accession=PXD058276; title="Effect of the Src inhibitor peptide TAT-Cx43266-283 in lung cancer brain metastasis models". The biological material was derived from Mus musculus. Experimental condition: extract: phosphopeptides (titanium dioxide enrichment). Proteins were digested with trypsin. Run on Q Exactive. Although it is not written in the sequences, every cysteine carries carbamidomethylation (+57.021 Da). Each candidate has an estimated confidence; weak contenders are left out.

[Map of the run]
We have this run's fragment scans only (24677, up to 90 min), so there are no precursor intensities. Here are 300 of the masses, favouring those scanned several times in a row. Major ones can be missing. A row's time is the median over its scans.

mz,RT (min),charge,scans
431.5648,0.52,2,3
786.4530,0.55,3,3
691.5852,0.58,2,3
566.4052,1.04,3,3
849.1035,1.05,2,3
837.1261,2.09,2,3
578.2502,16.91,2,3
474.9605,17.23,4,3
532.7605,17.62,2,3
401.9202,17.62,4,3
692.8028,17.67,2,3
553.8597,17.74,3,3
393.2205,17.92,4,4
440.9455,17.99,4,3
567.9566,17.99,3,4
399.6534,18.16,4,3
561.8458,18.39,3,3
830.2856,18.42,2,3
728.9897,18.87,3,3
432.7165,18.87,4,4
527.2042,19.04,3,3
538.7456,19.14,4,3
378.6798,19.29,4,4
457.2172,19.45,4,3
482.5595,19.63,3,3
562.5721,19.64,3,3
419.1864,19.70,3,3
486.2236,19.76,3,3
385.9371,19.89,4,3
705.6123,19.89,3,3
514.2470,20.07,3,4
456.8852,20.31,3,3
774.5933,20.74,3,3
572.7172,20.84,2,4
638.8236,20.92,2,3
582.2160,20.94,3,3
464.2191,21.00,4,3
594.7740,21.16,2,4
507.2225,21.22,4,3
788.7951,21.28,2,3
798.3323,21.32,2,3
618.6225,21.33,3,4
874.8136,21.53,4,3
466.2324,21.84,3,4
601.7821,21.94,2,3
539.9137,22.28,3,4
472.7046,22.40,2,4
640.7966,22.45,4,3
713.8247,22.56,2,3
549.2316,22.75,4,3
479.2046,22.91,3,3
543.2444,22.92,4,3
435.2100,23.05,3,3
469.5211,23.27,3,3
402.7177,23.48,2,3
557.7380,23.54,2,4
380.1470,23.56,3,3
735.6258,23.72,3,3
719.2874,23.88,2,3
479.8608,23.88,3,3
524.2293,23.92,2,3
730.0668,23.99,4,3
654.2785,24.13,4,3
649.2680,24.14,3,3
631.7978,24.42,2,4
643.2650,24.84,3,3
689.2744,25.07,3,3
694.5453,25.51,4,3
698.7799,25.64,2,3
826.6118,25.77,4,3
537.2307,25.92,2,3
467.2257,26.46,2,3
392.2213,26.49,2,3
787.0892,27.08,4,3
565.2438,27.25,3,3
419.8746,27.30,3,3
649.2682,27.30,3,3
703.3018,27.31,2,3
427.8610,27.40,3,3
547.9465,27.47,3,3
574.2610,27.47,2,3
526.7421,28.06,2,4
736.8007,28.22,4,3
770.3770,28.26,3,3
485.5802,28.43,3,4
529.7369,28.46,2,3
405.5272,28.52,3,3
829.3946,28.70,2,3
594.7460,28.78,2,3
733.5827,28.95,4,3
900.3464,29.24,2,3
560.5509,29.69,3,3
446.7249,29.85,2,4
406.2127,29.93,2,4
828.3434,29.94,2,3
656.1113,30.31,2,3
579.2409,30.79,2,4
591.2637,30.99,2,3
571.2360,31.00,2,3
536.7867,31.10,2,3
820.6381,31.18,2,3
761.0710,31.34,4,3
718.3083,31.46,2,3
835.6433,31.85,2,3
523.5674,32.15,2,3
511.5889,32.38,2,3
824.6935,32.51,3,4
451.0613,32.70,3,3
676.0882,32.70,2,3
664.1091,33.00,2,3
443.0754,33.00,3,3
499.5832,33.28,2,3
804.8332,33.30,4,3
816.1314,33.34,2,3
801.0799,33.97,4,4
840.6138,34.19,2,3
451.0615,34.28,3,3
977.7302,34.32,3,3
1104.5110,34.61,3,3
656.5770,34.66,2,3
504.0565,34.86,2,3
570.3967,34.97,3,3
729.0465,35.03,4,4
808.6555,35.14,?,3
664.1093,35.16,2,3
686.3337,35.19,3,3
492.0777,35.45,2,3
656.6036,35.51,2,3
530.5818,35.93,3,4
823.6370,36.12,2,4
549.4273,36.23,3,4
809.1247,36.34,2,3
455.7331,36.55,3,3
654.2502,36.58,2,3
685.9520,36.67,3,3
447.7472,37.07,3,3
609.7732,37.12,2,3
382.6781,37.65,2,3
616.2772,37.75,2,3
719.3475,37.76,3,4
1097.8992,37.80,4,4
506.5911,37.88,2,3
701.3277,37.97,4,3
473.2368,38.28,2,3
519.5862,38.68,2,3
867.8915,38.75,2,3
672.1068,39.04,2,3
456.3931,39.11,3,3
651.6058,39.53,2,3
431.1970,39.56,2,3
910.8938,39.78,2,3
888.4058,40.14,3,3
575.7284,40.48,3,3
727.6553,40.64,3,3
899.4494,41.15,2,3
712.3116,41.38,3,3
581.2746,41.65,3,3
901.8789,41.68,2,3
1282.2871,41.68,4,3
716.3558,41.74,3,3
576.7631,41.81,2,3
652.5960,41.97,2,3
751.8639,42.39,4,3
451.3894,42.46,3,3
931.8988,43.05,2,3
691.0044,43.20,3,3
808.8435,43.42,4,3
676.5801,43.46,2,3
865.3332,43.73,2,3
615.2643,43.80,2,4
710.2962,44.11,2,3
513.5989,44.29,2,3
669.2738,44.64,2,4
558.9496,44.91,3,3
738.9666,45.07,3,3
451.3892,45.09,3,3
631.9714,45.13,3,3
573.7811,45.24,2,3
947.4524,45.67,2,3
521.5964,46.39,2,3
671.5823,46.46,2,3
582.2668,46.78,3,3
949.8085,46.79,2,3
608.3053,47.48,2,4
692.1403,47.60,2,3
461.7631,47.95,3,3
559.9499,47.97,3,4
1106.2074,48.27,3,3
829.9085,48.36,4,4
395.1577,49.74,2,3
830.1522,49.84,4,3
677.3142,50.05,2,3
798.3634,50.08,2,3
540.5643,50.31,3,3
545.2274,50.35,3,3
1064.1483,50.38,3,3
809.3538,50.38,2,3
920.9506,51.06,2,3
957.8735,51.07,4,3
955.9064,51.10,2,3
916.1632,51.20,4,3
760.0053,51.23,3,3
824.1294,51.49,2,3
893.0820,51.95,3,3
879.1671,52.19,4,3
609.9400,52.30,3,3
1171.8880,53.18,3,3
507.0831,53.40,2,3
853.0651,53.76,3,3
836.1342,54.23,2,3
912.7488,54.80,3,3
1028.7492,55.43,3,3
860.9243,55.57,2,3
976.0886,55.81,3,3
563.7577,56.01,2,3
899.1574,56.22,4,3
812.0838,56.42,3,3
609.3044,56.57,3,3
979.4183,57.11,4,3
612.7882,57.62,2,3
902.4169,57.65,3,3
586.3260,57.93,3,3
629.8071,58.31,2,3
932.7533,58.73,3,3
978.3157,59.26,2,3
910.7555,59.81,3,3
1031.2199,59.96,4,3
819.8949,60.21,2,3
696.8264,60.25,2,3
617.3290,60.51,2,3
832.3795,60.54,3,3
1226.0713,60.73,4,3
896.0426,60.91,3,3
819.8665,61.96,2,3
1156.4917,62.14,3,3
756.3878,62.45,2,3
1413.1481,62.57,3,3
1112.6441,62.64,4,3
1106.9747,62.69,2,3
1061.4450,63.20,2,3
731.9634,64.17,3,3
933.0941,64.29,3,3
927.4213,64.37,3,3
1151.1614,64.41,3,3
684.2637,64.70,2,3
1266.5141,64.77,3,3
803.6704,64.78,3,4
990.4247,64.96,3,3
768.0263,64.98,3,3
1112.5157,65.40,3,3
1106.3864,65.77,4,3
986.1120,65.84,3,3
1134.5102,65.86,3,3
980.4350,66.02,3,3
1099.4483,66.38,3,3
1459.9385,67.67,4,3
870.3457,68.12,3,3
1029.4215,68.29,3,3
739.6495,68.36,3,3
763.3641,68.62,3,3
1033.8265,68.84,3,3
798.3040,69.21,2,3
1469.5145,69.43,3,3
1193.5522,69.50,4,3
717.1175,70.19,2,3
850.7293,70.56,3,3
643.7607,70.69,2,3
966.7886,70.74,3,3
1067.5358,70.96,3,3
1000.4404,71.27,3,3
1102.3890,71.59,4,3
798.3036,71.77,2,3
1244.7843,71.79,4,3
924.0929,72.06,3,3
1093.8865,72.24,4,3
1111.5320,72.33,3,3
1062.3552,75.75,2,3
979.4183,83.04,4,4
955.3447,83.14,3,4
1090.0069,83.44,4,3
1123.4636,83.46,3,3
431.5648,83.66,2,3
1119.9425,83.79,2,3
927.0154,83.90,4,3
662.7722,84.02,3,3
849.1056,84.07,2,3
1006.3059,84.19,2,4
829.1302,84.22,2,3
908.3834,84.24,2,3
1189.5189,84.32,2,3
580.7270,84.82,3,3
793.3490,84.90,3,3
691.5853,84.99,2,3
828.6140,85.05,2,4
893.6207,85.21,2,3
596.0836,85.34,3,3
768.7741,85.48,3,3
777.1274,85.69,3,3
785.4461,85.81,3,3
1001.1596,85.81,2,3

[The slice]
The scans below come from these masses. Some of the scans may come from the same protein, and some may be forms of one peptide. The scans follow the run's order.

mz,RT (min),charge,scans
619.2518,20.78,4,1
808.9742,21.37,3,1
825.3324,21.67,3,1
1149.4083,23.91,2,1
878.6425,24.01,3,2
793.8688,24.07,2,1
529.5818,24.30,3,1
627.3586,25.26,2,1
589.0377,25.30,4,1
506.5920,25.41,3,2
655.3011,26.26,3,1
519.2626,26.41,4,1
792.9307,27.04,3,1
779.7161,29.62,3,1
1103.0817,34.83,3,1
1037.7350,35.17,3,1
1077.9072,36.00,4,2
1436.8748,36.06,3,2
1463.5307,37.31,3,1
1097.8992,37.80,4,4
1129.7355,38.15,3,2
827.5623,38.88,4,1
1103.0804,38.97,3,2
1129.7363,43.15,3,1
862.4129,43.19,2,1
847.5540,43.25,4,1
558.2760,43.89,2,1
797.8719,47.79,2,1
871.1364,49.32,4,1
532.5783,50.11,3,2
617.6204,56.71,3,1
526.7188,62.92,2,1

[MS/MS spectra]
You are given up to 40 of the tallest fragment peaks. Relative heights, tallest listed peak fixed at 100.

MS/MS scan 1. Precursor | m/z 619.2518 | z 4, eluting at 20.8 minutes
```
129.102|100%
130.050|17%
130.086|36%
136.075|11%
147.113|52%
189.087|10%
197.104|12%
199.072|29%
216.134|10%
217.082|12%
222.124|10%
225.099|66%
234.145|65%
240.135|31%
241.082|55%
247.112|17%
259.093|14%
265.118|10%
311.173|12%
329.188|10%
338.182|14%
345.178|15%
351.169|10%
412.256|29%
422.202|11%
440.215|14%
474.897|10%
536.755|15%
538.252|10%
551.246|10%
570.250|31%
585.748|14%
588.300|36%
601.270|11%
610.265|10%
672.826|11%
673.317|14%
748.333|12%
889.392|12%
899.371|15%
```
Marked peaks: 147.113 -> y1 | 234.145 -> y2 | 588.300 -> y5 | 585.748 -> y10++ | 129.102 -> y1-H2O | 130.086 -> y1-NH3 | 216.134 -> y2-H2O | 345.178 -> y3-H2O | 536.755 -> y10-H3PO4++ | 240.135 -> b2-H2O | 311.173 -> b3-H2O | 440.215 -> b4-H2O | 899.371 -> b9-H2O | 189.087 -> internal SE-CO | 199.072 -> internal SE-H2O | 217.082 -> internal SE | 241.082 -> internal EE-H2O | 259.093 -> internal EE
What it could be:
  EKAEEEGGSEEEGSDRS[Phospho]PQESK	more likely than not
  EKAEEEGGSEEEGS[Phospho]DRSPQESK	less likely
Protein: Neurofilament medium polypeptide (Nefm, P08553)

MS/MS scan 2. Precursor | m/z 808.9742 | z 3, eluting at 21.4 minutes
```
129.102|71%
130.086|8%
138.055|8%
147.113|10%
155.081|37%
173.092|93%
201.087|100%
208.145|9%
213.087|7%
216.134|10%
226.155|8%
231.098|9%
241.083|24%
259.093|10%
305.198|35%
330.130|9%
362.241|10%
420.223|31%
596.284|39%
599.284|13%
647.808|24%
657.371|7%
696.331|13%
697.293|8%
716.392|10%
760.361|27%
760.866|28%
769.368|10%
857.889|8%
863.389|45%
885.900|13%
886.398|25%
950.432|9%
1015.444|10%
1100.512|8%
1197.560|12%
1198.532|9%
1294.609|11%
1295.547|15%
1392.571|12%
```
Marked peaks: 147.113 -> y1 | 362.241 -> y3 | 716.392 -> y6 | 201.087 -> b2 | 330.130 -> b3 | 129.102 -> y1-H2O | 130.086 -> y1-NH3 | 173.092 -> a2
What it could be:
  AEEEGGSEEEGS[Phospho]DRS[Phospho]PQESKK	about even
  AEEEGGS[Phospho]EEEGSDRS[Phospho]PQESKK	less likely
  AEEEGGS[Phospho]EEEGS[Phospho]DRSPQESKK	less likely
Protein: Neurofilament medium polypeptide (Nefm, P08553)

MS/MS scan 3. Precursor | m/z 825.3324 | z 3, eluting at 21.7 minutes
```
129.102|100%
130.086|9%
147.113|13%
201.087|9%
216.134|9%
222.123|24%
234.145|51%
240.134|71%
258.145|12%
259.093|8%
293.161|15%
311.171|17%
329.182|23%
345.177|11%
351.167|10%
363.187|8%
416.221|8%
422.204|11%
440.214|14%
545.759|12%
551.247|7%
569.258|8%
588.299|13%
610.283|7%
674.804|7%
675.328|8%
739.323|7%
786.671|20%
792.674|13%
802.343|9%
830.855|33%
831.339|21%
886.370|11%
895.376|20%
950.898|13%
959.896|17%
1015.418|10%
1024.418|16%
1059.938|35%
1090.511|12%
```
Marked peaks: 147.113 -> y1 | 234.145 -> y2 | 363.187 -> y3 | 588.299 -> y5 | 675.328 -> y6 | 416.221 -> y7++ | 1090.511 -> y10 | 545.759 -> y10++ | 610.283 -> y11++ | 674.804 -> y12++ | 739.323 -> y13++ | 258.145 -> b2 | 329.182 -> b3 | 129.102 -> y1-H2O | 130.086 -> y1-NH3 | 216.134 -> y2-H2O | 345.177 -> y3-H2O | 802.343 -> y15-H3PO4++ | 830.855 -> y16-H3PO4++ | 895.376 -> y17-H3PO4++ | 959.896 -> y18-H3PO4++ | 1024.418 -> y19-H3PO4++ | 1059.938 -> y20-H3PO4++ | 240.134 -> b2-H2O | 311.171 -> b3-H2O | 440.214 -> b4-H2O | 569.258 -> b5-H2O | 792.674 -> parent-H3PO4+++ | 201.087 -> internal AE | 259.093 -> internal EE
What it could be:
  EKAEEEGGS[Phospho]EEEGSDRSPQESK	almost certain
Protein: Neurofilament medium polypeptide (Nefm, P08553)

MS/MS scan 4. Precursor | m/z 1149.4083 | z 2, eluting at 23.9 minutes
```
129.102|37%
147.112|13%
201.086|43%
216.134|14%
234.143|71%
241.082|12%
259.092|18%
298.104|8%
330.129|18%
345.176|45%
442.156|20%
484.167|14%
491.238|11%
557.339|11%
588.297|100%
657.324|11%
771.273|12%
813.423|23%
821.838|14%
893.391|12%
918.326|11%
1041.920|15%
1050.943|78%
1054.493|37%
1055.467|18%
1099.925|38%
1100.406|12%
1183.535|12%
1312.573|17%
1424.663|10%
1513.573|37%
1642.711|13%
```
Marked peaks: 147.112 -> y1 | 234.143 -> y2 | 491.238 -> y4 | 588.297 -> y5 | 201.086 -> b2 | 330.129 -> b3 | 918.326 -> b9 | 129.102 -> y1-H2O | 216.134 -> y2-H2O | 345.176 -> y3-H2O | 657.324 -> y6-H3PO4 | 813.423 -> y7-H3PO4 | 893.391 -> y7-H2O | 771.273 -> b8-H2O | 1099.925 -> parent-H3PO4++ | 241.082 -> internal EE-H2O | 259.092 -> internal EE
What it could be:
  AEEEGGSEEEGS[Phospho]DRS[Phospho]PQESK at M+1	more likely than not
  AEEEGGS[Phospho]EEEGSDRS[Phospho]PQESK at M+1	less likely
Protein: Neurofilament medium polypeptide (Nefm, P08553)

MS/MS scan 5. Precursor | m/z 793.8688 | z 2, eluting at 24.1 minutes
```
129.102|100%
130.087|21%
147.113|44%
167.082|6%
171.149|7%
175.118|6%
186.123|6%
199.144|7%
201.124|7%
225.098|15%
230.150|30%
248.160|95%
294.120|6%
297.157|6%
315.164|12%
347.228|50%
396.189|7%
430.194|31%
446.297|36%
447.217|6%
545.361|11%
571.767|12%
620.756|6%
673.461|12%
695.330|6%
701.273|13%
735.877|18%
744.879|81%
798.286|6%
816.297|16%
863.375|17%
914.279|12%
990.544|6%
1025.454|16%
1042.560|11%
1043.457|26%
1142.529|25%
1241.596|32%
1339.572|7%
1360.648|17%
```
Marked peaks: 147.113 -> y1 | 248.160 -> y2 | 347.228 -> y3 | 446.297 -> y4 | 545.361 -> y5 | 673.461 -> y6 | 990.544 -> y9 | 186.123 -> b2 | 315.164 -> b3 | 430.194 -> b4 | 914.279 -> b8 | 620.756 -> b11++ | 1339.572 -> b12 | 129.102 -> y1-H2O | 130.087 -> y1-NH3 | 230.150 -> y2-H2O | 1360.648 -> y13-H3PO4 | 297.157 -> b3-H2O | 701.273 -> b7-H3PO4 | 816.297 -> b8-H3PO4 | 1043.457 -> b10-H3PO4 | 1142.529 -> b11-H3PO4 | 571.767 -> b11-H3PO4++ | 1241.596 -> b12-H3PO4 | 744.879 -> parent-H3PO4++ | 171.149 -> internal VV-CO | 199.144 -> internal VV | 201.124 -> internal VT
What it could be:
  KGEDS[Phospho]SDDKVVVTK	highly likely
Protein: Neurofilament medium polypeptide (Nefm, P08553)

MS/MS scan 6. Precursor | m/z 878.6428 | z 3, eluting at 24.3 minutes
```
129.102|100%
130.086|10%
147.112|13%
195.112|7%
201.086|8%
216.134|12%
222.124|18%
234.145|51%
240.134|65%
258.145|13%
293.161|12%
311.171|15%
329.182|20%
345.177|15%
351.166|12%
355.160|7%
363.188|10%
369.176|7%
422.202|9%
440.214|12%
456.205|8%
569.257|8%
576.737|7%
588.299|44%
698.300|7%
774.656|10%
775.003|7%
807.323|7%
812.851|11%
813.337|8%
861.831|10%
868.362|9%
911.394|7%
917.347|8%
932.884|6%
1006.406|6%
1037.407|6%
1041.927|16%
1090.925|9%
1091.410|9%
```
Against scan 3, the neutral mass is about 159.93 Da heavier. Shared peaks include that scan's b2, b3, y1, y2, y3 and y5.
Marked peaks: 147.112 -> y1 | 234.145 -> y2 | 363.188 -> y3 | 588.299 -> y5 | 911.394 -> y7 | 456.205 -> y7++ | 258.145 -> b2 | 329.182 -> b3 | 129.102 -> y1-H2O | 130.086 -> y1-NH3 | 216.134 -> y2-H2O | 345.177 -> y3-H2O | 576.737 -> y10-H3PO4++ | 240.134 -> b2-H2O | 311.171 -> b3-H2O | 440.214 -> b4-H2O | 569.257 -> b5-H2O | 698.300 -> b6-H2O | 201.086 -> internal AE | 355.160 -> internal PQE
What it could be:
  EKAEEEGGS[Phospho]EEEGS[Phospho]DRS[Phospho]PQESK	more likely than not
Protein: Neurofilament medium polypeptide (Nefm, P08553), if the peptide is right

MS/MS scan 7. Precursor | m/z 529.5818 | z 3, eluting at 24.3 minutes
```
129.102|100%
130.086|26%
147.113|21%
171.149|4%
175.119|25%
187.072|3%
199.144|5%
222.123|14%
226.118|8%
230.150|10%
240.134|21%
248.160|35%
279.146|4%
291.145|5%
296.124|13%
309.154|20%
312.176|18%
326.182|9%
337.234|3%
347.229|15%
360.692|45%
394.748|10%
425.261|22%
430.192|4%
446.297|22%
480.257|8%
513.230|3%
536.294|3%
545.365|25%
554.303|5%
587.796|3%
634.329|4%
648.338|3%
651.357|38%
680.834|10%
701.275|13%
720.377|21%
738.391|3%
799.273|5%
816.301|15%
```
The same neutral mass as scan 5, at another charge and at about the same time. The peaks in common include that scan's b4, y1, y2, y3, y4 and y5.
Marked peaks: 147.113 -> y1 | 248.160 -> y2 | 347.229 -> y3 | 446.297 -> y4 | 545.365 -> y5 | 337.234 -> y6++ | 394.748 -> y7++ | 430.192 -> b4 | 129.102 -> y1-H2O | 130.086 -> y1-NH3 | 230.150 -> y2-H2O | 587.796 -> y11-H3PO4++ | 680.834 -> y13-H3PO4++ | 701.275 -> b7-H3PO4 | 816.301 -> b8-H3PO4
What it could be:
  KGEDS[Phospho]SDDKVVVTK	about even
  KGEDSS[Phospho]DDKVVVTK	about even
Protein: Neurofilament medium polypeptide (Nefm, P08553)

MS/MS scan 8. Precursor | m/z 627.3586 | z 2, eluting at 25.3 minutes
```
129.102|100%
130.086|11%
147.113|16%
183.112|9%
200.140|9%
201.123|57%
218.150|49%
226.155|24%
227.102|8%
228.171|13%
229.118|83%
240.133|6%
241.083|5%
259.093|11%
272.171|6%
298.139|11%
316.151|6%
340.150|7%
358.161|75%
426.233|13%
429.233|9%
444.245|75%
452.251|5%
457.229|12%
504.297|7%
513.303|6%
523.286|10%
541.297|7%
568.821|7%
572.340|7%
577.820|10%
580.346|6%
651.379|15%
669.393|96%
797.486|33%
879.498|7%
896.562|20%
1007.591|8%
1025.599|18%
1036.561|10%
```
Marked peaks: 147.113 -> y1 | 218.150 -> y2 | 444.245 -> y4 | 572.340 -> y5 | 669.393 -> y6 | 797.486 -> y7 | 896.562 -> y8 | 1025.599 -> y9 | 513.303 -> y9++ | 577.820 -> y10++ | 229.118 -> b2 | 358.161 -> b3 | 457.229 -> b4 | 1036.561 -> b9 | 129.102 -> y1-H2O | 130.086 -> y1-NH3 | 200.140 -> y2-H2O | 426.233 -> y4-H2O | 651.379 -> y6-H2O | 1007.591 -> y9-H2O | 504.297 -> y9-H2O++ | 568.821 -> y10-H2O++ | 340.150 -> b3-H2O | 201.123 -> a2 | 429.233 -> a4 | 226.155 -> internal KP | 227.102 -> internal PE | 228.171 -> internal VK | 241.083 -> internal EE-H2O | 259.093 -> internal EE | 298.139 -> internal PEA | 452.251 -> internal PKPE | 523.286 -> internal PKPEA
What it could be:
  VEEVKPKPEAK	almost certain
Protein: Neurofilament medium polypeptide (Nefm, P08553)

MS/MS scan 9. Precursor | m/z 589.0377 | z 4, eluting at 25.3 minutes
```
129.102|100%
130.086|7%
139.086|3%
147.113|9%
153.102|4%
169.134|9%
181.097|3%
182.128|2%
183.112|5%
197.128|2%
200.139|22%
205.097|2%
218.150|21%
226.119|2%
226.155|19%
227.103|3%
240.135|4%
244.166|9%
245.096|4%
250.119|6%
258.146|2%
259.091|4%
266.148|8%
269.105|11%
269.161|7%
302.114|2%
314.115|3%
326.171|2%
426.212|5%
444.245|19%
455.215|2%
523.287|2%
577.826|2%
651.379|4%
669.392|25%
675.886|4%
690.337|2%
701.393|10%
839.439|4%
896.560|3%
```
Relative to scan 8, the neutral mass is about 1099.42 Da heavier. Shared peaks include that scan's y1, y2, y4, y6, y8 and y10++.
Marked peaks: 147.113 -> y1 | 218.150 -> y2 | 444.245 -> y4 | 669.392 -> y6 | 896.560 -> y8 | 577.826 -> y10++ | 675.886 -> y12++ | 200.139 -> b2 | 129.102 -> y1-H2O | 130.086 -> y1-NH3 | 651.379 -> y6-H2O | 182.128 -> b2-H2O | 183.112 -> b2-NH3 | 269.161 -> b3-H3PO4 | 326.171 -> internal PVE | 455.215 -> internal PVEE | 523.287 -> internal PKPEA
What it could be:
  AKS[Phospho]PM[Oxidation]PKS[Phospho]PVEEVKPKPEAK	highly likely
Protein: Neurofilament medium polypeptide (Nefm, P08553)

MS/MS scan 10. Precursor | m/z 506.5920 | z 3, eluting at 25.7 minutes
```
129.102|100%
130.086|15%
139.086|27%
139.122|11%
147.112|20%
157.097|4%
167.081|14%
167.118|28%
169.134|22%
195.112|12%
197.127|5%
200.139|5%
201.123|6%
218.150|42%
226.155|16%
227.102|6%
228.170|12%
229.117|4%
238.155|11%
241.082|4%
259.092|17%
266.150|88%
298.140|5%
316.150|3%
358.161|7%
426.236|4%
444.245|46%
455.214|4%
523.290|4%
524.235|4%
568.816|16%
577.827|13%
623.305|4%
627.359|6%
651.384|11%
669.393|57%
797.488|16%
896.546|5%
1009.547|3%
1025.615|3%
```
Relative to scan 8, this peptide measures about 264.05 Da heavier. Shared peaks include that scan's y1, y2, y4, y6, y7 and y10++.
Marked peaks: 147.112 -> y1 | 218.150 -> y2 | 444.245 -> y4 | 669.393 -> y6 | 797.488 -> y7 | 577.827 -> y10++ | 627.359 -> y11++ | 129.102 -> y1-H2O | 130.086 -> y1-NH3 | 200.139 -> y2-H2O | 201.123 -> y2-NH3 | 426.236 -> y4-H2O | 651.384 -> y6-H2O | 568.816 -> y10-H2O++ | 167.081 -> b2-H3PO4 | 266.150 -> b3-H3PO4 | 524.235 -> b5-H3PO4 | 623.305 -> b6-H3PO4 | 169.134 -> internal PV-CO | 197.127 -> internal PV | 226.155 -> internal KP | 227.102 -> internal PE | 228.170 -> internal VK | 229.117 -> internal VE | 241.082 -> internal EE-H2O | 259.092 -> internal EE | 298.140 -> internal PEA | 358.161 -> internal VEE | 455.214 -> internal PVEE | 523.290 -> internal PKPEA
What it could be:
  S[Phospho]PVEEVKPKPEAK	almost certain
Protein: Neurofilament medium polypeptide (Nefm, P08553)

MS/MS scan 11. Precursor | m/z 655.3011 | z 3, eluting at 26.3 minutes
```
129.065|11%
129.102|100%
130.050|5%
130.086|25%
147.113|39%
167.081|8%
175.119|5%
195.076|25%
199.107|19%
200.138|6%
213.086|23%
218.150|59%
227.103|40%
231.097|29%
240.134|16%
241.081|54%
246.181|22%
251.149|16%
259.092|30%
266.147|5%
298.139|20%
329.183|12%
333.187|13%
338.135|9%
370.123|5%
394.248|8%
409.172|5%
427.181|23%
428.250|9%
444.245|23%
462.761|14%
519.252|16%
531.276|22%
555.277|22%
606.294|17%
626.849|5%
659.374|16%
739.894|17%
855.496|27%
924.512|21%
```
Marked peaks: 147.113 -> y1 | 218.150 -> y2 | 444.245 -> y4 | 531.276 -> y5 | 659.374 -> y6 | 855.496 -> y8 | 428.250 -> y8++ | 259.092 -> b2 | 129.102 -> y1-H2O | 130.086 -> y1-NH3 | 200.138 -> y2-H2O | 329.183 -> y3-H2O | 924.512 -> y9-H3PO4 | 462.761 -> y9-H3PO4++ | 626.849 -> y12-H3PO4++ | 739.894 -> y14-H3PO4++ | 241.081 -> b2-H2O | 370.123 -> b3-H2O | 231.097 -> a2 | 199.107 -> internal EP-CO | 227.103 -> internal EP | 298.139 -> internal PEA | 427.181 -> internal EPEA | 555.277 -> internal PEAEK
What it could be:
  EEEPEAEKS[Phospho]PVKSPEAK	almost certain
Protein: Neurofilament medium polypeptide (Nefm, P08553)

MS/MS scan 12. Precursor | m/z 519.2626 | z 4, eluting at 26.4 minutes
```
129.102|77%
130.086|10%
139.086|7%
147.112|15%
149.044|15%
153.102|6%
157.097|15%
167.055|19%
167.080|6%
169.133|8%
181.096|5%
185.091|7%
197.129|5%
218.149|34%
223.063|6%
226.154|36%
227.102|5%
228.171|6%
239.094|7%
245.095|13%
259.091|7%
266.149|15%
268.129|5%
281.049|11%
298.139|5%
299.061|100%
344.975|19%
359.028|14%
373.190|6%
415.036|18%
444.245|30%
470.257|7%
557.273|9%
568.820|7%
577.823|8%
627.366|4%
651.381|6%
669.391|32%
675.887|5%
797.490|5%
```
Relative to scan 9, the neutral mass is about 279.10 Da lighter. Recurring here: scan 9's y1, y2, y4, y6, y10++ and y12++.
Marked peaks: 147.112 -> y1 | 218.149 -> y2 | 444.245 -> y4 | 669.391 -> y6 | 797.490 -> y7 | 577.823 -> y10++ | 675.887 -> y12++ | 185.091 -> b2 | 557.273 -> b5 | 129.102 -> y1-H2O | 130.086 -> y1-NH3 | 651.381 -> y6-H2O | 568.820 -> y10-H2O++ | 167.080 -> b2-H2O | 268.129 -> b3-CH4SO | 157.097 -> a2 | 298.139 -> internal PEA | 373.190 -> internal M[Oxidation]PK
What it could be:
  SPM[Oxidation]PKS[Phospho]PVEEVKPKPEAK	more likely than not
  S[Phospho]PM[Oxidation]PKSPVEEVKPKPEAK	less likely
Protein: Neurofilament medium polypeptide (Nefm, P08553)

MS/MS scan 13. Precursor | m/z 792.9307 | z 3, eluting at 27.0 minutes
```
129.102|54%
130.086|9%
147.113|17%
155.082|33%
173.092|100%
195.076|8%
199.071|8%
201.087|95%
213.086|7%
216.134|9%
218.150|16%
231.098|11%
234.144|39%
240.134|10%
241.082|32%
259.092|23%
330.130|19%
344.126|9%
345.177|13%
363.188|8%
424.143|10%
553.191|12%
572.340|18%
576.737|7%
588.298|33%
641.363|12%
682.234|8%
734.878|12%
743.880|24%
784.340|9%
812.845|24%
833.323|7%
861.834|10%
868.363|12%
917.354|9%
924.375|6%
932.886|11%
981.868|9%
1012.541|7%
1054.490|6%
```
Against scan 3, the neutral mass is about 97.21 Da lighter. The peaks in common include that scan's y1, y2, y3 and y5.
Marked peaks: 147.113 -> y1 | 234.144 -> y2 | 363.188 -> y3 | 588.298 -> y5 | 201.087 -> b2 | 330.130 -> b3 | 129.102 -> y1-H2O | 130.086 -> y1-NH3 | 216.134 -> y2-H2O | 345.177 -> y3-H2O | 576.737 -> y10-H3PO4++ | 173.092 -> a2 | 231.098 -> internal EE-CO | 241.082 -> internal EE-H2O | 259.092 -> internal EE
What it could be:
  AEEEGGS[Phospho]EEEGS[Phospho]DRS[Phospho]PQESK	more likely than not
Protein: Neurofilament medium polypeptide (Nefm, P08553), if the peptide is right

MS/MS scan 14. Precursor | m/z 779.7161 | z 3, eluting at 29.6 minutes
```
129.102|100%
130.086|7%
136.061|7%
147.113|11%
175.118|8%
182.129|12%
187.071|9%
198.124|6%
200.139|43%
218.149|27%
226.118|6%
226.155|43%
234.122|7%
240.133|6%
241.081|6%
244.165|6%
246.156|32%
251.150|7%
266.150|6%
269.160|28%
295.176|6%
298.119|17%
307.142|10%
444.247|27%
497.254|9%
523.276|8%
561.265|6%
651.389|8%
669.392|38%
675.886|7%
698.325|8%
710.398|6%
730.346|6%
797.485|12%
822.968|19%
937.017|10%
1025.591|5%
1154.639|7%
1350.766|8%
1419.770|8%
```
Against scan 9, this peptide measures about 16.00 Da lighter. Recurring here: that scan's b2, y1, y2, y4, y6 and y12++.
Marked peaks: 147.113 -> y1 | 218.149 -> y2 | 444.247 -> y4 | 669.392 -> y6 | 797.485 -> y7 | 1025.591 -> y9 | 1154.639 -> y10 | 1350.766 -> y12 | 675.886 -> y12++ | 200.139 -> b2 | 298.119 -> b5++ | 129.102 -> y1-H2O | 130.086 -> y1-NH3 | 651.389 -> y6-H2O | 1419.770 -> y13-H3PO4 | 710.398 -> y13-H3PO4++ | 822.968 -> y15-H3PO4++ | 937.017 -> y17-H3PO4++ | 182.129 -> b2-H2O | 269.160 -> b3-H3PO4 | 497.254 -> b5-H3PO4 | 226.155 -> internal PK
What it could be:
  AKS[Phospho]PMPKS[Phospho]PVEEVKPKPEAK	almost certain
Protein: Neurofilament medium polypeptide (Nefm, P08553)

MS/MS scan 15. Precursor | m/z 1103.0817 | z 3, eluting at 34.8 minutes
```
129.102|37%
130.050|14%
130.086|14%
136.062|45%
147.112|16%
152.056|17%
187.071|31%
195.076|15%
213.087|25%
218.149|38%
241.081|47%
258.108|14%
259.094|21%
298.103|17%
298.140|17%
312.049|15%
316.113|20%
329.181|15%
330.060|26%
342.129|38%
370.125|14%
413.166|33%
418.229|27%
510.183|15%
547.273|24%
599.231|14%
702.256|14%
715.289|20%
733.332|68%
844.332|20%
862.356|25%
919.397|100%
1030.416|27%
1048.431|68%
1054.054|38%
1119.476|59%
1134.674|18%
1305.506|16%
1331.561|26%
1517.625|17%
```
Marked peaks: 147.112 -> y1 | 218.149 -> y2 | 418.229 -> y4 | 547.273 -> y5 | 733.332 -> y7 | 919.397 -> y9 | 1048.431 -> y10 | 1119.476 -> y11 | 187.071 -> b2 | 1305.506 -> b12 | 129.102 -> y1-H2O | 130.086 -> y1-NH3 | 329.181 -> y3-H2O | 1331.561 -> y13-H3PO4 | 1517.625 -> y15-H3PO4 | 715.289 -> b7-H2O | 844.332 -> b8-H2O | 241.081 -> internal EE-H2O | 258.108 -> internal EQ | 259.094 -> internal EE | 298.103 -> internal EGE-H2O | 316.113 -> internal EGE
What it could be:
  EGSSEKDEGEQEEEEGET[Phospho]EAEGEGEEAEAK	more likely than not
Protein: Neurofilament medium polypeptide (Nefm, P08553), if the peptide is right

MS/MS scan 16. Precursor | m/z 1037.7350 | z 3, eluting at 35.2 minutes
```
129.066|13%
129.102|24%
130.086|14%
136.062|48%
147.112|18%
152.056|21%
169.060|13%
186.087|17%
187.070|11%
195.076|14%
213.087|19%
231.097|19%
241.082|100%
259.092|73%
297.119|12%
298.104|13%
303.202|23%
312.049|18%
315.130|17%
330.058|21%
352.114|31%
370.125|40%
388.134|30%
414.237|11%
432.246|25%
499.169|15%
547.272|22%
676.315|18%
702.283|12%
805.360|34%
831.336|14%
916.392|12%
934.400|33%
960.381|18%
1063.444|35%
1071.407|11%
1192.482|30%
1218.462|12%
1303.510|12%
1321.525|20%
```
Marked peaks: 147.112 -> y1 | 303.202 -> y3 | 432.246 -> y4 | 547.272 -> y5 | 676.315 -> y6 | 805.360 -> y7 | 934.400 -> y8 | 1063.444 -> y9 | 1192.482 -> y10 | 1321.525 -> y11 | 259.092 -> b2 | 388.134 -> b3 | 960.381 -> b8 | 1218.462 -> b10 | 129.102 -> y1-H2O | 130.086 -> y1-NH3 | 414.237 -> y4-H2O | 916.392 -> y8-H2O | 1303.510 -> y11-H2O | 241.082 -> b2-H2O | 370.125 -> b3-H2O | 499.169 -> b4-H2O | 1071.407 -> b9-H2O | 231.097 -> a2 | 169.060 -> internal EG-H2O | 186.087 -> internal GQ | 187.070 -> internal EG | 297.119 -> internal EGQ-H2O | 315.130 -> internal EGQ
What it could be:
  EEEEEGEKEEEEEGQEEEEEEDEGVK	almost certain
Protein: Neurofilament medium polypeptide (Nefm, P08553)

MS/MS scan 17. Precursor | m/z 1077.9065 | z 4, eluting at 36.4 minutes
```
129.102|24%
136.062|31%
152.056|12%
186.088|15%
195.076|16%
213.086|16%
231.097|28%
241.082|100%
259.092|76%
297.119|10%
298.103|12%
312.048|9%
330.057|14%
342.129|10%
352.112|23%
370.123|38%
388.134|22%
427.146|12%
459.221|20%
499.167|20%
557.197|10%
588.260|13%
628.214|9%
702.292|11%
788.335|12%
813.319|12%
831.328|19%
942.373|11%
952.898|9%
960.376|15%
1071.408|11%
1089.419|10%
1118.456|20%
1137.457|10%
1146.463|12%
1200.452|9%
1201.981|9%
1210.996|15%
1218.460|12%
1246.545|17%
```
Compared with scan 16, the neutral mass is about 1197.41 Da heavier. Shared peaks include scan 16's b2, b3, b8 and b10.
Marked peaks: 557.197 -> y5 | 259.092 -> b2 | 388.134 -> b3 | 960.376 -> b8 | 1089.419 -> b9 | 1218.460 -> b10 | 129.102 -> y1-H2O | 459.221 -> y5-H3PO4 | 588.260 -> y6-H3PO4 | 788.335 -> y8-H3PO4 | 1118.456 -> y11-H3PO4 | 1246.545 -> y12-H3PO4 | 952.898 -> y18-H3PO4++ | 1146.463 -> y21-H3PO4++ | 1210.996 -> y22-H3PO4++ | 241.082 -> b2-H2O | 370.123 -> b3-H2O | 499.167 -> b4-H2O | 628.214 -> b5-H2O | 942.373 -> b8-H2O | 1071.408 -> b9-H2O | 1200.452 -> b10-H2O | 231.097 -> a2 | 186.088 -> internal GQ
What it could be:
  EEEEEGEKEEEEEGQEEEEEEDEGVKSDQAEEGGS[Phospho]EK	highly likely
Protein: Neurofilament medium polypeptide (Nefm, P08553)

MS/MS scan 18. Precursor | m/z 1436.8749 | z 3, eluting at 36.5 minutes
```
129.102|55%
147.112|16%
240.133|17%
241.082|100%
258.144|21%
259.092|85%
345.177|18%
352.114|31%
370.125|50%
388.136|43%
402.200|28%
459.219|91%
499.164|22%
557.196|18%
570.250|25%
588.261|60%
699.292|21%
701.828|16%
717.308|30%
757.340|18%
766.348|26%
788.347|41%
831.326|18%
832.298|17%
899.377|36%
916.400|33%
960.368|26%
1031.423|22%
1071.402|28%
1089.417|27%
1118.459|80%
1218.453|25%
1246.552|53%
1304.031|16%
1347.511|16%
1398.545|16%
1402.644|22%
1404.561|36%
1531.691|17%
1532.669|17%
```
Same neutral mass as scan 17, in a different charge state and at about the same time. The peaks in common include scan 17's b2, b3, b8, b9, b10 and y5.
Marked peaks: 147.112 -> y1 | 557.196 -> y5 | 259.092 -> b2 | 388.136 -> b3 | 832.298 -> b7 | 960.368 -> b8 | 1089.417 -> b9 | 1218.453 -> b10 | 1347.511 -> b11 | 129.102 -> y1-H2O | 258.144 -> y2-H2O | 345.177 -> y3-H3PO4 | 402.200 -> y4-H3PO4 | 459.219 -> y5-H3PO4 | 588.261 -> y6-H3PO4 | 717.308 -> y7-H3PO4 | 788.347 -> y8-H3PO4 | 916.400 -> y9-H3PO4 | 1031.423 -> y10-H3PO4 | 1118.459 -> y11-H3PO4 | 1246.552 -> y12-H3PO4 | 1402.644 -> y14-H3PO4 | 701.828 -> y14-H3PO4++ | 1531.691 -> y15-H3PO4 | 766.348 -> y15-H3PO4++ | 241.082 -> b2-H2O | 370.125 -> b3-H2O | 499.164 -> b4-H2O | 1071.402 -> b9-H2O
What it could be:
  EEEEEGEKEEEEEGQEEEEEEDEGVKSDQAEEGGS[Phospho]EK	almost certain
Protein: Neurofilament medium polypeptide (Nefm, P08553)

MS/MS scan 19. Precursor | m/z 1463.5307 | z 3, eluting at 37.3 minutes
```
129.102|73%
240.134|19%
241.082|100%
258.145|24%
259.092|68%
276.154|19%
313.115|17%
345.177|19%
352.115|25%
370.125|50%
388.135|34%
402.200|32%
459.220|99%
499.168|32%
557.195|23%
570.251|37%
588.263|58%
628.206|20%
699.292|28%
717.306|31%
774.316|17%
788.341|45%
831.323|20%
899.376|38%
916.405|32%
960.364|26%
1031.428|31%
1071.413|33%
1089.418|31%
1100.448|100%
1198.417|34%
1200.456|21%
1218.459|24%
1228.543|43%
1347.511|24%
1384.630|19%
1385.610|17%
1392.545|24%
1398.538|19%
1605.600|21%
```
Relative to scan 18, this peptide measures about 79.97 Da heavier. Shared peaks include that scan's b2, b3, b8, b9, b10, b11 and y5.
Marked peaks: 276.154 -> y2 | 557.195 -> y5 | 259.092 -> b2 | 388.135 -> b3 | 960.364 -> b8 | 1089.418 -> b9 | 1218.459 -> b10 | 1347.511 -> b11 | 1605.600 -> b13 | 129.102 -> y1-H2O | 258.145 -> y2-H2O | 345.177 -> y3-H3PO4 | 402.200 -> y4-H3PO4 | 459.220 -> y5-H3PO4 | 588.263 -> y6-H3PO4 | 717.306 -> y7-H3PO4 | 788.341 -> y8-H3PO4 | 916.405 -> y9-H3PO4 | 1031.428 -> y10-H3PO4 | 1198.417 -> y11-H3PO4 | 241.082 -> b2-H2O | 370.125 -> b3-H2O | 499.168 -> b4-H2O | 628.206 -> b5-H2O | 1071.413 -> b9-H2O | 1200.456 -> b10-H2O
What it could be:
  EEEEEGEKEEEEEGQEEEEEEDEGVKS[Phospho]DQAEEGGS[Phospho]EK	highly likely
Protein: Neurofilament medium polypeptide (Nefm, P08553)

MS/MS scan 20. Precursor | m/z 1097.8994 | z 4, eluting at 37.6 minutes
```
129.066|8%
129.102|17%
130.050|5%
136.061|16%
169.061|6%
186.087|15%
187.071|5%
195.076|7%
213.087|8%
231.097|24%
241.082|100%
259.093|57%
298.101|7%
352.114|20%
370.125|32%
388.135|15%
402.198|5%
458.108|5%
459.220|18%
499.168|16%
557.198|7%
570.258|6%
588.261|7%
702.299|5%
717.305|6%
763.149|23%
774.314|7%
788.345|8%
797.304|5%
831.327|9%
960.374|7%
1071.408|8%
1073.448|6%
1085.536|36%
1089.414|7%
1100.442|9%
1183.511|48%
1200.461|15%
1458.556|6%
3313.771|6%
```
Same neutral mass as scan 19, in a different charge state and at about the same time. Shared peaks include that scan's b2, b3, b8, b9 and y5.
Marked peaks: 557.198 -> y5 | 259.093 -> b2 | 388.135 -> b3 | 960.374 -> b8 | 1089.414 -> b9 | 129.102 -> y1-H2O | 402.198 -> y4-H3PO4 | 459.220 -> y5-H3PO4 | 588.261 -> y6-H3PO4 | 717.305 -> y7-H3PO4 | 788.345 -> y8-H3PO4 | 241.082 -> b2-H2O | 370.125 -> b3-H2O | 499.168 -> b4-H2O | 1071.408 -> b9-H2O | 1200.461 -> b10-H2O | 231.097 -> a2 | 169.061 -> internal EG-H2O | 186.087 -> internal GQ | 187.071 -> internal EG
What it could be:
  EEEEEGEKEEEEEGQEEEEEEDEGVKS[Phospho]DQAEEGGS[Phospho]EK	highly likely
Protein: Neurofilament medium polypeptide (Nefm, P08553)

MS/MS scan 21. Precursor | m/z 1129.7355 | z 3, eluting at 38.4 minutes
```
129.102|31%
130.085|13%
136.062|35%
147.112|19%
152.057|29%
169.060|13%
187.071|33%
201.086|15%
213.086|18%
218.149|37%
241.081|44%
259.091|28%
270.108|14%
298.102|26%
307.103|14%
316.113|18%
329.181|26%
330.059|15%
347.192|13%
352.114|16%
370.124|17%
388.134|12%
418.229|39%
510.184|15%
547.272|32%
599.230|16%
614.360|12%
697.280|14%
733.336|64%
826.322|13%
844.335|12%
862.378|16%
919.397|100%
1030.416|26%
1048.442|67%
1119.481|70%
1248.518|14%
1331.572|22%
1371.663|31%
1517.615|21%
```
Marked peaks: 147.112 -> y1 | 218.149 -> y2 | 347.192 -> y3 | 418.229 -> y4 | 547.272 -> y5 | 733.336 -> y7 | 862.378 -> y8 | 919.397 -> y9 | 1048.442 -> y10 | 1119.481 -> y11 | 1248.518 -> y12 | 187.071 -> b2 | 129.102 -> y1-H2O | 130.085 -> y1-NH3 | 329.181 -> y3-H2O | 1517.615 -> y15-H3PO4 | 169.060 -> b2-H2O | 844.335 -> b8-H3PO4 | 201.086 -> internal EA | 241.081 -> internal EE-H2O | 259.091 -> internal EE | 298.102 -> internal EGE-H2O | 316.113 -> internal EGE | 370.124 -> internal EEE-H2O | 388.134 -> internal EEE
What it could be:
  EGS[Phospho]SEKDEGEQEEEEGET[Phospho]EAEGEGEEAEAK	about even
  EGSS[Phospho]EKDEGEQEEEEGET[Phospho]EAEGEGEEAEAK	about even
  EGS[Phospho]S[Phospho]EKDEGEQEEEEGETEAEGEGEEAEAK	less likely
Protein: Neurofilament medium polypeptide (Nefm, P08553)

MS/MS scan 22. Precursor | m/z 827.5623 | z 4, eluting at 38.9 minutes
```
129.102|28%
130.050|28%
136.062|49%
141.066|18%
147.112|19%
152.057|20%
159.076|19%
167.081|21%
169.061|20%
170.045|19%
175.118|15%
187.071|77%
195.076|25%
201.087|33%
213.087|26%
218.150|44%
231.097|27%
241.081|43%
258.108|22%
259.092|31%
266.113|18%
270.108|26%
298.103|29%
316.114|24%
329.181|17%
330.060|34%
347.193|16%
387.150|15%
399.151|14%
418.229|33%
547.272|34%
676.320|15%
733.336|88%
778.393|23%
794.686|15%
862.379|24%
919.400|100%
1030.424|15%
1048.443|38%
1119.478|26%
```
Marked peaks: 147.112 -> y1 | 218.150 -> y2 | 347.193 -> y3 | 418.229 -> y4 | 547.272 -> y5 | 676.320 -> y6 | 733.336 -> y7 | 862.379 -> y8 | 919.400 -> y9 | 1048.443 -> y10 | 1119.478 -> y11 | 187.071 -> b2 | 129.102 -> y1-H2O | 329.181 -> y3-H2O | 1030.424 -> y10-H2O | 169.061 -> b2-H2O | 159.076 -> a2 | 201.087 -> internal EA | 213.087 -> internal ET-H2O | 231.097 -> internal ET | 241.081 -> internal EE-H2O | 258.108 -> internal EQ | 259.092 -> internal EE | 298.103 -> internal EGE-H2O | 316.114 -> internal EGE | 387.150 -> internal EQE
What it could be:
  EGSS[Phospho]EKDEGEQEEEEGETEAEGEGEEAEAK	about even
  EGS[Phospho]SEKDEGEQEEEEGETEAEGEGEEAEAK	less likely
  EGSSEKDEGEQEEEEGET[Phospho]EAEGEGEEAEAK	less likely
Protein: Neurofilament medium polypeptide (Nefm, P08553)

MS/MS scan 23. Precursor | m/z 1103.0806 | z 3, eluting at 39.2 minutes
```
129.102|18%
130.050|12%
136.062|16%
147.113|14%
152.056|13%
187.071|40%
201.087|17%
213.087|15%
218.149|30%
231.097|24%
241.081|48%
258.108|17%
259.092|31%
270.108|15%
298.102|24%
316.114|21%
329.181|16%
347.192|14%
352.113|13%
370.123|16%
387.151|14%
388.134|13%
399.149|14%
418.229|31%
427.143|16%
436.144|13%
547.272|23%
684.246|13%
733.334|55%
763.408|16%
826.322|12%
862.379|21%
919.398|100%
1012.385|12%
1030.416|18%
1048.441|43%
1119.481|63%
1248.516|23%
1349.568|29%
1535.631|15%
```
Marked peaks: 147.113 -> y1 | 218.149 -> y2 | 347.192 -> y3 | 418.229 -> y4 | 547.272 -> y5 | 733.334 -> y7 | 862.379 -> y8 | 919.398 -> y9 | 1048.441 -> y10 | 1119.481 -> y11 | 1248.516 -> y12 | 1349.568 -> y13 | 1535.631 -> y15 | 187.071 -> b2 | 129.102 -> y1-H2O | 329.181 -> y3-H2O | 201.087 -> internal EA | 213.087 -> internal ET-H2O | 231.097 -> internal ET | 241.081 -> internal EE-H2O | 258.108 -> internal EQ | 259.092 -> internal EE | 298.102 -> internal EGE-H2O | 316.114 -> internal EGE | 370.123 -> internal EEE-H2O | 387.151 -> internal EQE | 388.134 -> internal EEE
What it could be:
  EGSS[Phospho]EKDEGEQEEEEGETEAEGEGEEAEAK	about even
  EGS[Phospho]SEKDEGEQEEEEGETEAEGEGEEAEAK	about even
Protein: Neurofilament medium polypeptide (Nefm, P08553)

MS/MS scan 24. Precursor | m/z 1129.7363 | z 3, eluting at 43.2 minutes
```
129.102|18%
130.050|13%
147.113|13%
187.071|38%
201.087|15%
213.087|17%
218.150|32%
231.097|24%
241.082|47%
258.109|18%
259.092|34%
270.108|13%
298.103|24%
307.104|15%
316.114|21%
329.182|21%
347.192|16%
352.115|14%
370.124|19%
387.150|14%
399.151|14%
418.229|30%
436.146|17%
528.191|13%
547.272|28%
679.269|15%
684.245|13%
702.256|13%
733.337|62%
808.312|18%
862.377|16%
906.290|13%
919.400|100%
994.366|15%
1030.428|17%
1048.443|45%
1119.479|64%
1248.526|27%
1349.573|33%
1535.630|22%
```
Marked peaks: 147.113 -> y1 | 218.150 -> y2 | 347.192 -> y3 | 418.229 -> y4 | 547.272 -> y5 | 733.337 -> y7 | 862.377 -> y8 | 919.400 -> y9 | 1048.443 -> y10 | 1119.479 -> y11 | 1248.526 -> y12 | 1349.573 -> y13 | 1535.630 -> y15 | 187.071 -> b2 | 129.102 -> y1-H2O | 329.182 -> y3-H2O | 1030.428 -> y10-H2O | 201.087 -> internal EA | 213.087 -> internal ET-H2O | 231.097 -> internal ET | 241.082 -> internal EE-H2O | 258.109 -> internal EQ | 259.092 -> internal EE | 298.103 -> internal EGE-H2O | 316.114 -> internal EGE | 387.150 -> internal EQE
What it could be:
  EGS[Phospho]S[Phospho]EKDEGEQEEEEGETEAEGEGEEAEAK	almost certain
Protein: Neurofilament medium polypeptide (Nefm, P08553)

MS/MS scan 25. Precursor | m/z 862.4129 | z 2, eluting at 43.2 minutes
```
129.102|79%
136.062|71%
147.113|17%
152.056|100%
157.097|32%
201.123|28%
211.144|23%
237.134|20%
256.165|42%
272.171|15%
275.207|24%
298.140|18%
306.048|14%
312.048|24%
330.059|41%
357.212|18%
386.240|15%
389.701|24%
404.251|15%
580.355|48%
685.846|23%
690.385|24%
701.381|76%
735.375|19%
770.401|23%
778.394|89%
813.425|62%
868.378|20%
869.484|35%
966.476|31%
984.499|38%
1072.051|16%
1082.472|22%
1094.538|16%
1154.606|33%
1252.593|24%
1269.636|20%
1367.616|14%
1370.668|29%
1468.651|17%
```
Marked peaks: 147.113 -> y1 | 275.207 -> y2 | 404.251 -> y3 | 701.381 -> y6 | 868.378 -> y7 | 1082.472 -> y9 | 1367.616 -> y12 | 1468.651 -> y13 | 157.097 -> b2 | 256.165 -> b3 | 357.212 -> b4 | 386.240 -> y3-H2O | 770.401 -> y7-H3PO4 | 984.499 -> y9-H3PO4 | 1154.606 -> y11-H3PO4 | 1269.636 -> y12-H3PO4 | 1370.668 -> y13-H3PO4 | 685.846 -> y13-H3PO4++ | 735.375 -> y14-H3PO4++ | 129.102 -> a2 | 813.425 -> parent-H3PO4++ | 201.123 -> internal VT | 298.140 -> internal PAE
What it could be:
  GVVTN[Deamidated]GLDVS[Phospho]PAEEKK	highly likely
Protein: Neurofilament medium polypeptide (Nefm, P08553)

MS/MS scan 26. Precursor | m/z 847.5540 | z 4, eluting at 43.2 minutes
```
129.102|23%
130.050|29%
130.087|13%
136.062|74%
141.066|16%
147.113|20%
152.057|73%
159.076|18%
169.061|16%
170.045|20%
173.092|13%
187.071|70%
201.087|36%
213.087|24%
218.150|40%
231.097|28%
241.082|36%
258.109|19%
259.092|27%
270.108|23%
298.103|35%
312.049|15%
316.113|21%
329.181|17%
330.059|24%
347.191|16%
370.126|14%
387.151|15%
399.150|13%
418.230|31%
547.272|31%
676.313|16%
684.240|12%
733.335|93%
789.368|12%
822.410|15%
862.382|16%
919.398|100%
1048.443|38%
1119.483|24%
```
Same neutral mass as scan 24, in a different charge state and at about the same time. Shared peaks include scan 24's y3, y4, y5, y7, y8, y9, y10 and y11.
Marked peaks: 147.113 -> y1 | 218.150 -> y2 | 347.191 -> y3 | 418.230 -> y4 | 547.272 -> y5 | 676.313 -> y6 | 733.335 -> y7 | 862.382 -> y8 | 919.398 -> y9 | 1048.443 -> y10 | 1119.483 -> y11 | 187.071 -> b2 | 129.102 -> y1-H2O | 130.087 -> y1-NH3 | 329.181 -> y3-H2O | 169.061 -> b2-H2O | 684.240 -> b12-H3PO4++ | 159.076 -> a2 | 173.092 -> internal EA-CO | 201.087 -> internal EA | 213.087 -> internal ET-H2O | 231.097 -> internal ET | 241.082 -> internal EE-H2O | 258.109 -> internal EQ | 259.092 -> internal EE | 298.103 -> internal EGE-H2O | 316.113 -> internal EGE | 387.151 -> internal EQE
What it could be:
  EGS[Phospho]S[Phospho]EKDEGEQEEEEGETEAEGEGEEAEAK	about even
  EGSS[Phospho]EKDEGEQEEEEGET[Phospho]EAEGEGEEAEAK	less likely
  EGS[Phospho]SEKDEGEQEEEEGET[Phospho]EAEGEGEEAEAK	less likely
Protein: Neurofilament medium polypeptide (Nefm, P08553)

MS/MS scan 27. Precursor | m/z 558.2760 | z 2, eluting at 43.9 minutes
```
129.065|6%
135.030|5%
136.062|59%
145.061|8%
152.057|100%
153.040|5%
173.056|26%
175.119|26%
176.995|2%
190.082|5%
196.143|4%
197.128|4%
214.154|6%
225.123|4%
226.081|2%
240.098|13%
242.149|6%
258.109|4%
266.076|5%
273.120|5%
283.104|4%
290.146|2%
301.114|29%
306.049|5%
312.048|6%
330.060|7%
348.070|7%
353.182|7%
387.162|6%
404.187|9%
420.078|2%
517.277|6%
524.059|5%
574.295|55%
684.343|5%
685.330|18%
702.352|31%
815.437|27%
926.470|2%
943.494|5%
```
Marked peaks: 175.119 -> y1 | 290.146 -> y2 | 404.187 -> y3 | 517.277 -> y4 | 574.295 -> y5 | 702.352 -> y6 | 815.437 -> y7 | 943.494 -> y8 | 173.056 -> b1 | 301.114 -> b2 | 387.162 -> y3-NH3 | 684.343 -> y6-H2O | 685.330 -> y6-NH3 | 926.470 -> y8-NH3 | 283.104 -> b2-H2O | 145.061 -> a1 | 273.120 -> a2 | 214.154 -> internal QL-CO | 242.149 -> internal QL
What it could be:
  [Carbamyl]-EQLQGLNDR	highly likely
Protein: Neurofilament medium polypeptide (Nefm, P08553) (or a close relative)

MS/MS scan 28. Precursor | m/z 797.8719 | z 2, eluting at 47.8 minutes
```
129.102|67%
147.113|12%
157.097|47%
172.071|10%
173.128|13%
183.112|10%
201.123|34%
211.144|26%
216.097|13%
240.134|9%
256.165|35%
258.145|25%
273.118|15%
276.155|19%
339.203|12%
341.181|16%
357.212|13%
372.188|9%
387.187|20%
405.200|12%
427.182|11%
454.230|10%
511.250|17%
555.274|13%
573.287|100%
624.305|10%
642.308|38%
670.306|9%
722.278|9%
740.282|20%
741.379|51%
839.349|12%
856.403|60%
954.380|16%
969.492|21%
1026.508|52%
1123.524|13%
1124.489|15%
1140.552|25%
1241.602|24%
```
Compared with scan 25, the neutral mass is about 129.08 Da lighter. The peaks in common include that scan's b2, b3, b4 and y1.
Marked peaks: 147.113 -> y1 | 276.155 -> y2 | 405.200 -> y3 | 573.287 -> y5 | 740.282 -> y6 | 839.349 -> y7 | 954.380 -> y8 | 1124.489 -> y10 | 157.097 -> b2 | 256.165 -> b3 | 357.212 -> b4 | 258.145 -> y2-H2O | 387.187 -> y3-H2O | 555.274 -> y5-H2O | 642.308 -> y6-H3PO4 | 722.278 -> y6-H2O | 741.379 -> y7-H3PO4 | 856.403 -> y8-H3PO4 | 969.492 -> y9-H3PO4 | 1026.508 -> y10-H3PO4 | 1140.552 -> y11-H3PO4 | 1241.602 -> y12-H3PO4 | 339.203 -> b4-H2O | 454.230 -> b5-NH3 | 511.250 -> b6-NH3 | 129.102 -> a2 | 172.071 -> internal NG | 173.128 -> internal VT-CO | 183.112 -> internal VT-H2O | 201.123 -> internal VT | 216.097 -> internal TN | 273.118 -> internal TNG | 372.188 -> internal VTNG | 427.182 -> internal PAEE
What it could be:
  GVVTNGLDVS[Phospho]PAEEK	almost certain
Protein: Neurofilament medium polypeptide (Nefm, P08553)

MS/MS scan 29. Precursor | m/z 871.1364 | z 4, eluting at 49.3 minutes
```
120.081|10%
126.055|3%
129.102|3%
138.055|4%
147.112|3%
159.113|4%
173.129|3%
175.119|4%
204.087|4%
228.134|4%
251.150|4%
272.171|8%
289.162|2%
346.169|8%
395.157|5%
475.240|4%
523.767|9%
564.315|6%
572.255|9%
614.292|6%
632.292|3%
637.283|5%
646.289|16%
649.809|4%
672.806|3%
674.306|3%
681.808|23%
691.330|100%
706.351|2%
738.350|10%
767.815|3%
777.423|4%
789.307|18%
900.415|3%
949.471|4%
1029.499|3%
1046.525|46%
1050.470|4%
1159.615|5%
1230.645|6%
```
Marked peaks: none
What it could be: no confident match

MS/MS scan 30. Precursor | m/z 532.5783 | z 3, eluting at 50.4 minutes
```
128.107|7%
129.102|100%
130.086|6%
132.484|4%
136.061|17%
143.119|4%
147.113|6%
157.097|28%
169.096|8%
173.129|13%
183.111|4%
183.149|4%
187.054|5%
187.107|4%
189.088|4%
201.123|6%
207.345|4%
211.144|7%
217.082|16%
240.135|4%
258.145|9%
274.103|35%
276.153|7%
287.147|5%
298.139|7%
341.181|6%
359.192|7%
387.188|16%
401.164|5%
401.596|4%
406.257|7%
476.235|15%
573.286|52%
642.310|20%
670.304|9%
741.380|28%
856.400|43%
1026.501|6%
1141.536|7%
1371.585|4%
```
Marked peaks: 147.113 -> y1 | 276.153 -> y2 | 476.235 -> y4 | 573.286 -> y5 | 287.147 -> y5++ | 157.097 -> b2 | 130.086 -> y1-NH3 | 258.145 -> y2-H2O | 387.188 -> y3-H2O | 642.310 -> y6-H3PO4 | 741.380 -> y7-H3PO4 | 856.400 -> y8-H3PO4 | 1026.501 -> y10-H3PO4 | 129.102 -> a2 | 169.096 -> internal PA | 173.129 -> internal VT-CO | 183.111 -> internal VT-H2O | 201.123 -> internal VT | 298.139 -> internal PAE
What it could be:
  GVVTNGLDVS[Phospho]PAEEK at M+1	more likely than not
Protein: Neurofilament medium polypeptide (Nefm, P08553), if the peptide is right

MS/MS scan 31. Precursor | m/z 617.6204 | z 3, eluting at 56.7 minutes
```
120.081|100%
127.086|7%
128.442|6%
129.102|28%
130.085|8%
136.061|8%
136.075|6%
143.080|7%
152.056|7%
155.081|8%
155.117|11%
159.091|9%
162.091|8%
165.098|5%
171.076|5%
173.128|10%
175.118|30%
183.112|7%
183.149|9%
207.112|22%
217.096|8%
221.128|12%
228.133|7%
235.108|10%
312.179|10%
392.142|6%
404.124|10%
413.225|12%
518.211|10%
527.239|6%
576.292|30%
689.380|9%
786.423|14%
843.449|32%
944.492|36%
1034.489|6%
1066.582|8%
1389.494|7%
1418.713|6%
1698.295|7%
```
Marked peaks: 175.118 -> y1 | 312.179 -> y2 | 413.225 -> y3 | 576.292 -> y4 | 689.380 -> y5 | 786.423 -> y6 | 843.449 -> y7 | 944.492 -> y8 | 235.108 -> b2 | 217.096 -> b2-H2O | 207.112 -> a2 | 127.086 -> internal GP-CO | 155.081 -> internal GP | 120.081 -> imm. F | 136.075 -> imm. Y
What it could be:
  FSTFS[Phospho]GSITGPLYTHR	about even
  FSTFSGS[Phospho]ITGPLYTHR	less likely
  FST[Phospho]FSGSITGPLYTHR	less likely
  FS[Phospho]TFSGSITGPLYTHR	less likely
Protein: Neurofilament medium polypeptide (Nefm, P08553)

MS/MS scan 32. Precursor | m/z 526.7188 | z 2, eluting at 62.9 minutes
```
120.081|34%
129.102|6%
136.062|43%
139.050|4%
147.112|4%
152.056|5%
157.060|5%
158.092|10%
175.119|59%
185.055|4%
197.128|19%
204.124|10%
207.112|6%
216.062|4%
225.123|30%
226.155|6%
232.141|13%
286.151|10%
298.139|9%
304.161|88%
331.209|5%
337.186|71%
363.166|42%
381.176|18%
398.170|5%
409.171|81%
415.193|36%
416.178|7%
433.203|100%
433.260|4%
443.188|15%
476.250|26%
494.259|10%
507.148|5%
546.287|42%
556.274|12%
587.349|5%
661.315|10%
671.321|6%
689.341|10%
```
Marked peaks: 175.119 -> y1 | 304.161 -> y2 | 433.203 -> y3 | 546.287 -> y4 | 661.315 -> y5 | 225.123 -> b2 | 507.148 -> b4 | 158.092 -> y1-NH3 | 286.151 -> y2-H2O | 415.193 -> y3-H2O | 416.178 -> y3-NH3 | 207.112 -> b2-H2O | 409.171 -> b4-H3PO4 | 197.128 -> a2
What it could be:
  [Gln->pyro-Glu]-QLS[Phospho]DIEER	almost certain
Protein: Neurofilament medium polypeptide (Nefm, P08553)

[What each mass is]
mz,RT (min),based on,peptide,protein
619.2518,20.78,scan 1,EKAEEEGGSEEEGSDRS[Phospho]PQESK (site uncertain),Nefm
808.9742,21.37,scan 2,AEEEGGSEEEGS[Phospho]DRS[Phospho]PQESKK (site uncertain),Nefm
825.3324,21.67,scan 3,EKAEEEGGS[Phospho]EEEGSDRSPQESK,Nefm
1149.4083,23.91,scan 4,AEEEGGSEEEGS[Phospho]DRS[Phospho]PQESK at M+1 (site uncertain),Nefm
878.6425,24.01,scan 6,EKAEEEGGS[Phospho]EEEGS[Phospho]DRS[Phospho]PQESK (uncertain),"Nefm, if the peptide is right"
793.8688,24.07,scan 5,KGEDS[Phospho]SDDKVVVTK,Nefm
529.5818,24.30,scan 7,KGEDS[Phospho]SDDKVVVTK (site uncertain),Nefm
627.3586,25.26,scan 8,VEEVKPKPEAK,Nefm
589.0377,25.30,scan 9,AKS[Phospho]PM[Oxidation]PKS[Phospho]PVEEVKPKPEAK,Nefm
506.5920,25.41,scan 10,S[Phospho]PVEEVKPKPEAK,Nefm
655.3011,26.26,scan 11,EEEPEAEKS[Phospho]PVKSPEAK,Nefm
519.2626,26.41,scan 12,SPM[Oxidation]PKS[Phospho]PVEEVKPKPEAK (site uncertain),Nefm
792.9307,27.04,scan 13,AEEEGGS[Phospho]EEEGS[Phospho]DRS[Phospho]PQESK (uncertain),"Nefm, if the peptide is right"
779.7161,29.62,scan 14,AKS[Phospho]PMPKS[Phospho]PVEEVKPKPEAK,Nefm
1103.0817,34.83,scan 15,EGSSEKDEGEQEEEEGET[Phospho]EAEGEGEEAEAK (uncertain),"Nefm, if the peptide is right"
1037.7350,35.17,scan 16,EEEEEGEKEEEEEGQEEEEEEDEGVK,Nefm
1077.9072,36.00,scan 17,EEEEEGEKEEEEEGQEEEEEEDEGVKSDQAEEGGS[Phospho]EK,Nefm
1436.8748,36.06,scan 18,EEEEEGEKEEEEEGQEEEEEEDEGVKSDQAEEGGS[Phospho]EK,Nefm
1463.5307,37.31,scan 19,EEEEEGEKEEEEEGQEEEEEEDEGVKS[Phospho]DQAEEGGS[Phospho]EK,Nefm
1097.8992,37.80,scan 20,EEEEEGEKEEEEEGQEEEEEEDEGVKS[Phospho]DQAEEGGS[Phospho]EK,Nefm
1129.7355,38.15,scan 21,EGS[Phospho]SEKDEGEQEEEEGET[Phospho]EAEGEGEEAEAK (site uncertain),Nefm
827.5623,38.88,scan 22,EGSS[Phospho]EKDEGEQEEEEGETEAEGEGEEAEAK (site uncertain),Nefm
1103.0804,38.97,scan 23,EGSS[Phospho]EKDEGEQEEEEGETEAEGEGEEAEAK (site uncertain),Nefm
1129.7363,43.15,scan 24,EGS[Phospho]S[Phospho]EKDEGEQEEEEGETEAEGEGEEAEAK,Nefm
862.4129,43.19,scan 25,GVVTN[Deamidated]GLDVS[Phospho]PAEEKK,Nefm
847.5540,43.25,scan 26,EGS[Phospho]S[Phospho]EKDEGEQEEEEGETEAEGEGEEAEAK (site uncertain),Nefm
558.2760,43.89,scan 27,[Carbamyl]-EQLQGLNDR,Nefm (or a close relative)
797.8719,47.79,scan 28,GVVTNGLDVS[Phospho]PAEEK,Nefm
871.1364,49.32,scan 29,unassigned,-
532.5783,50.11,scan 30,GVVTNGLDVS[Phospho]PAEEK at M+1 (uncertain),"Nefm, if the peptide is right"
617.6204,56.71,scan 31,FSTFS[Phospho]GSITGPLYTHR (site uncertain),Nefm
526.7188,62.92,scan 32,[Gln->pyro-Glu]-QLS[Phospho]DIEER,Nefm

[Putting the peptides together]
- Scans 1, 2, 3, 4, 5, 7, 8, 9, 10, 11, 12, 14, 16, 17, 18, 19, 20, 21, 22, 23, 24, 25, 26, 27, 28, 31 and 32: 17 peptides of Neurofilament medium polypeptide (Nefm, P08553). These scans cover residues 101-109, 342-349, 410-425, 494-577, 603-622, 707-729 and 760-788 of its 848 residues. 1 of the peptides could also come from a close relative. Scans 6, 13, 15 and 30 may belong here too.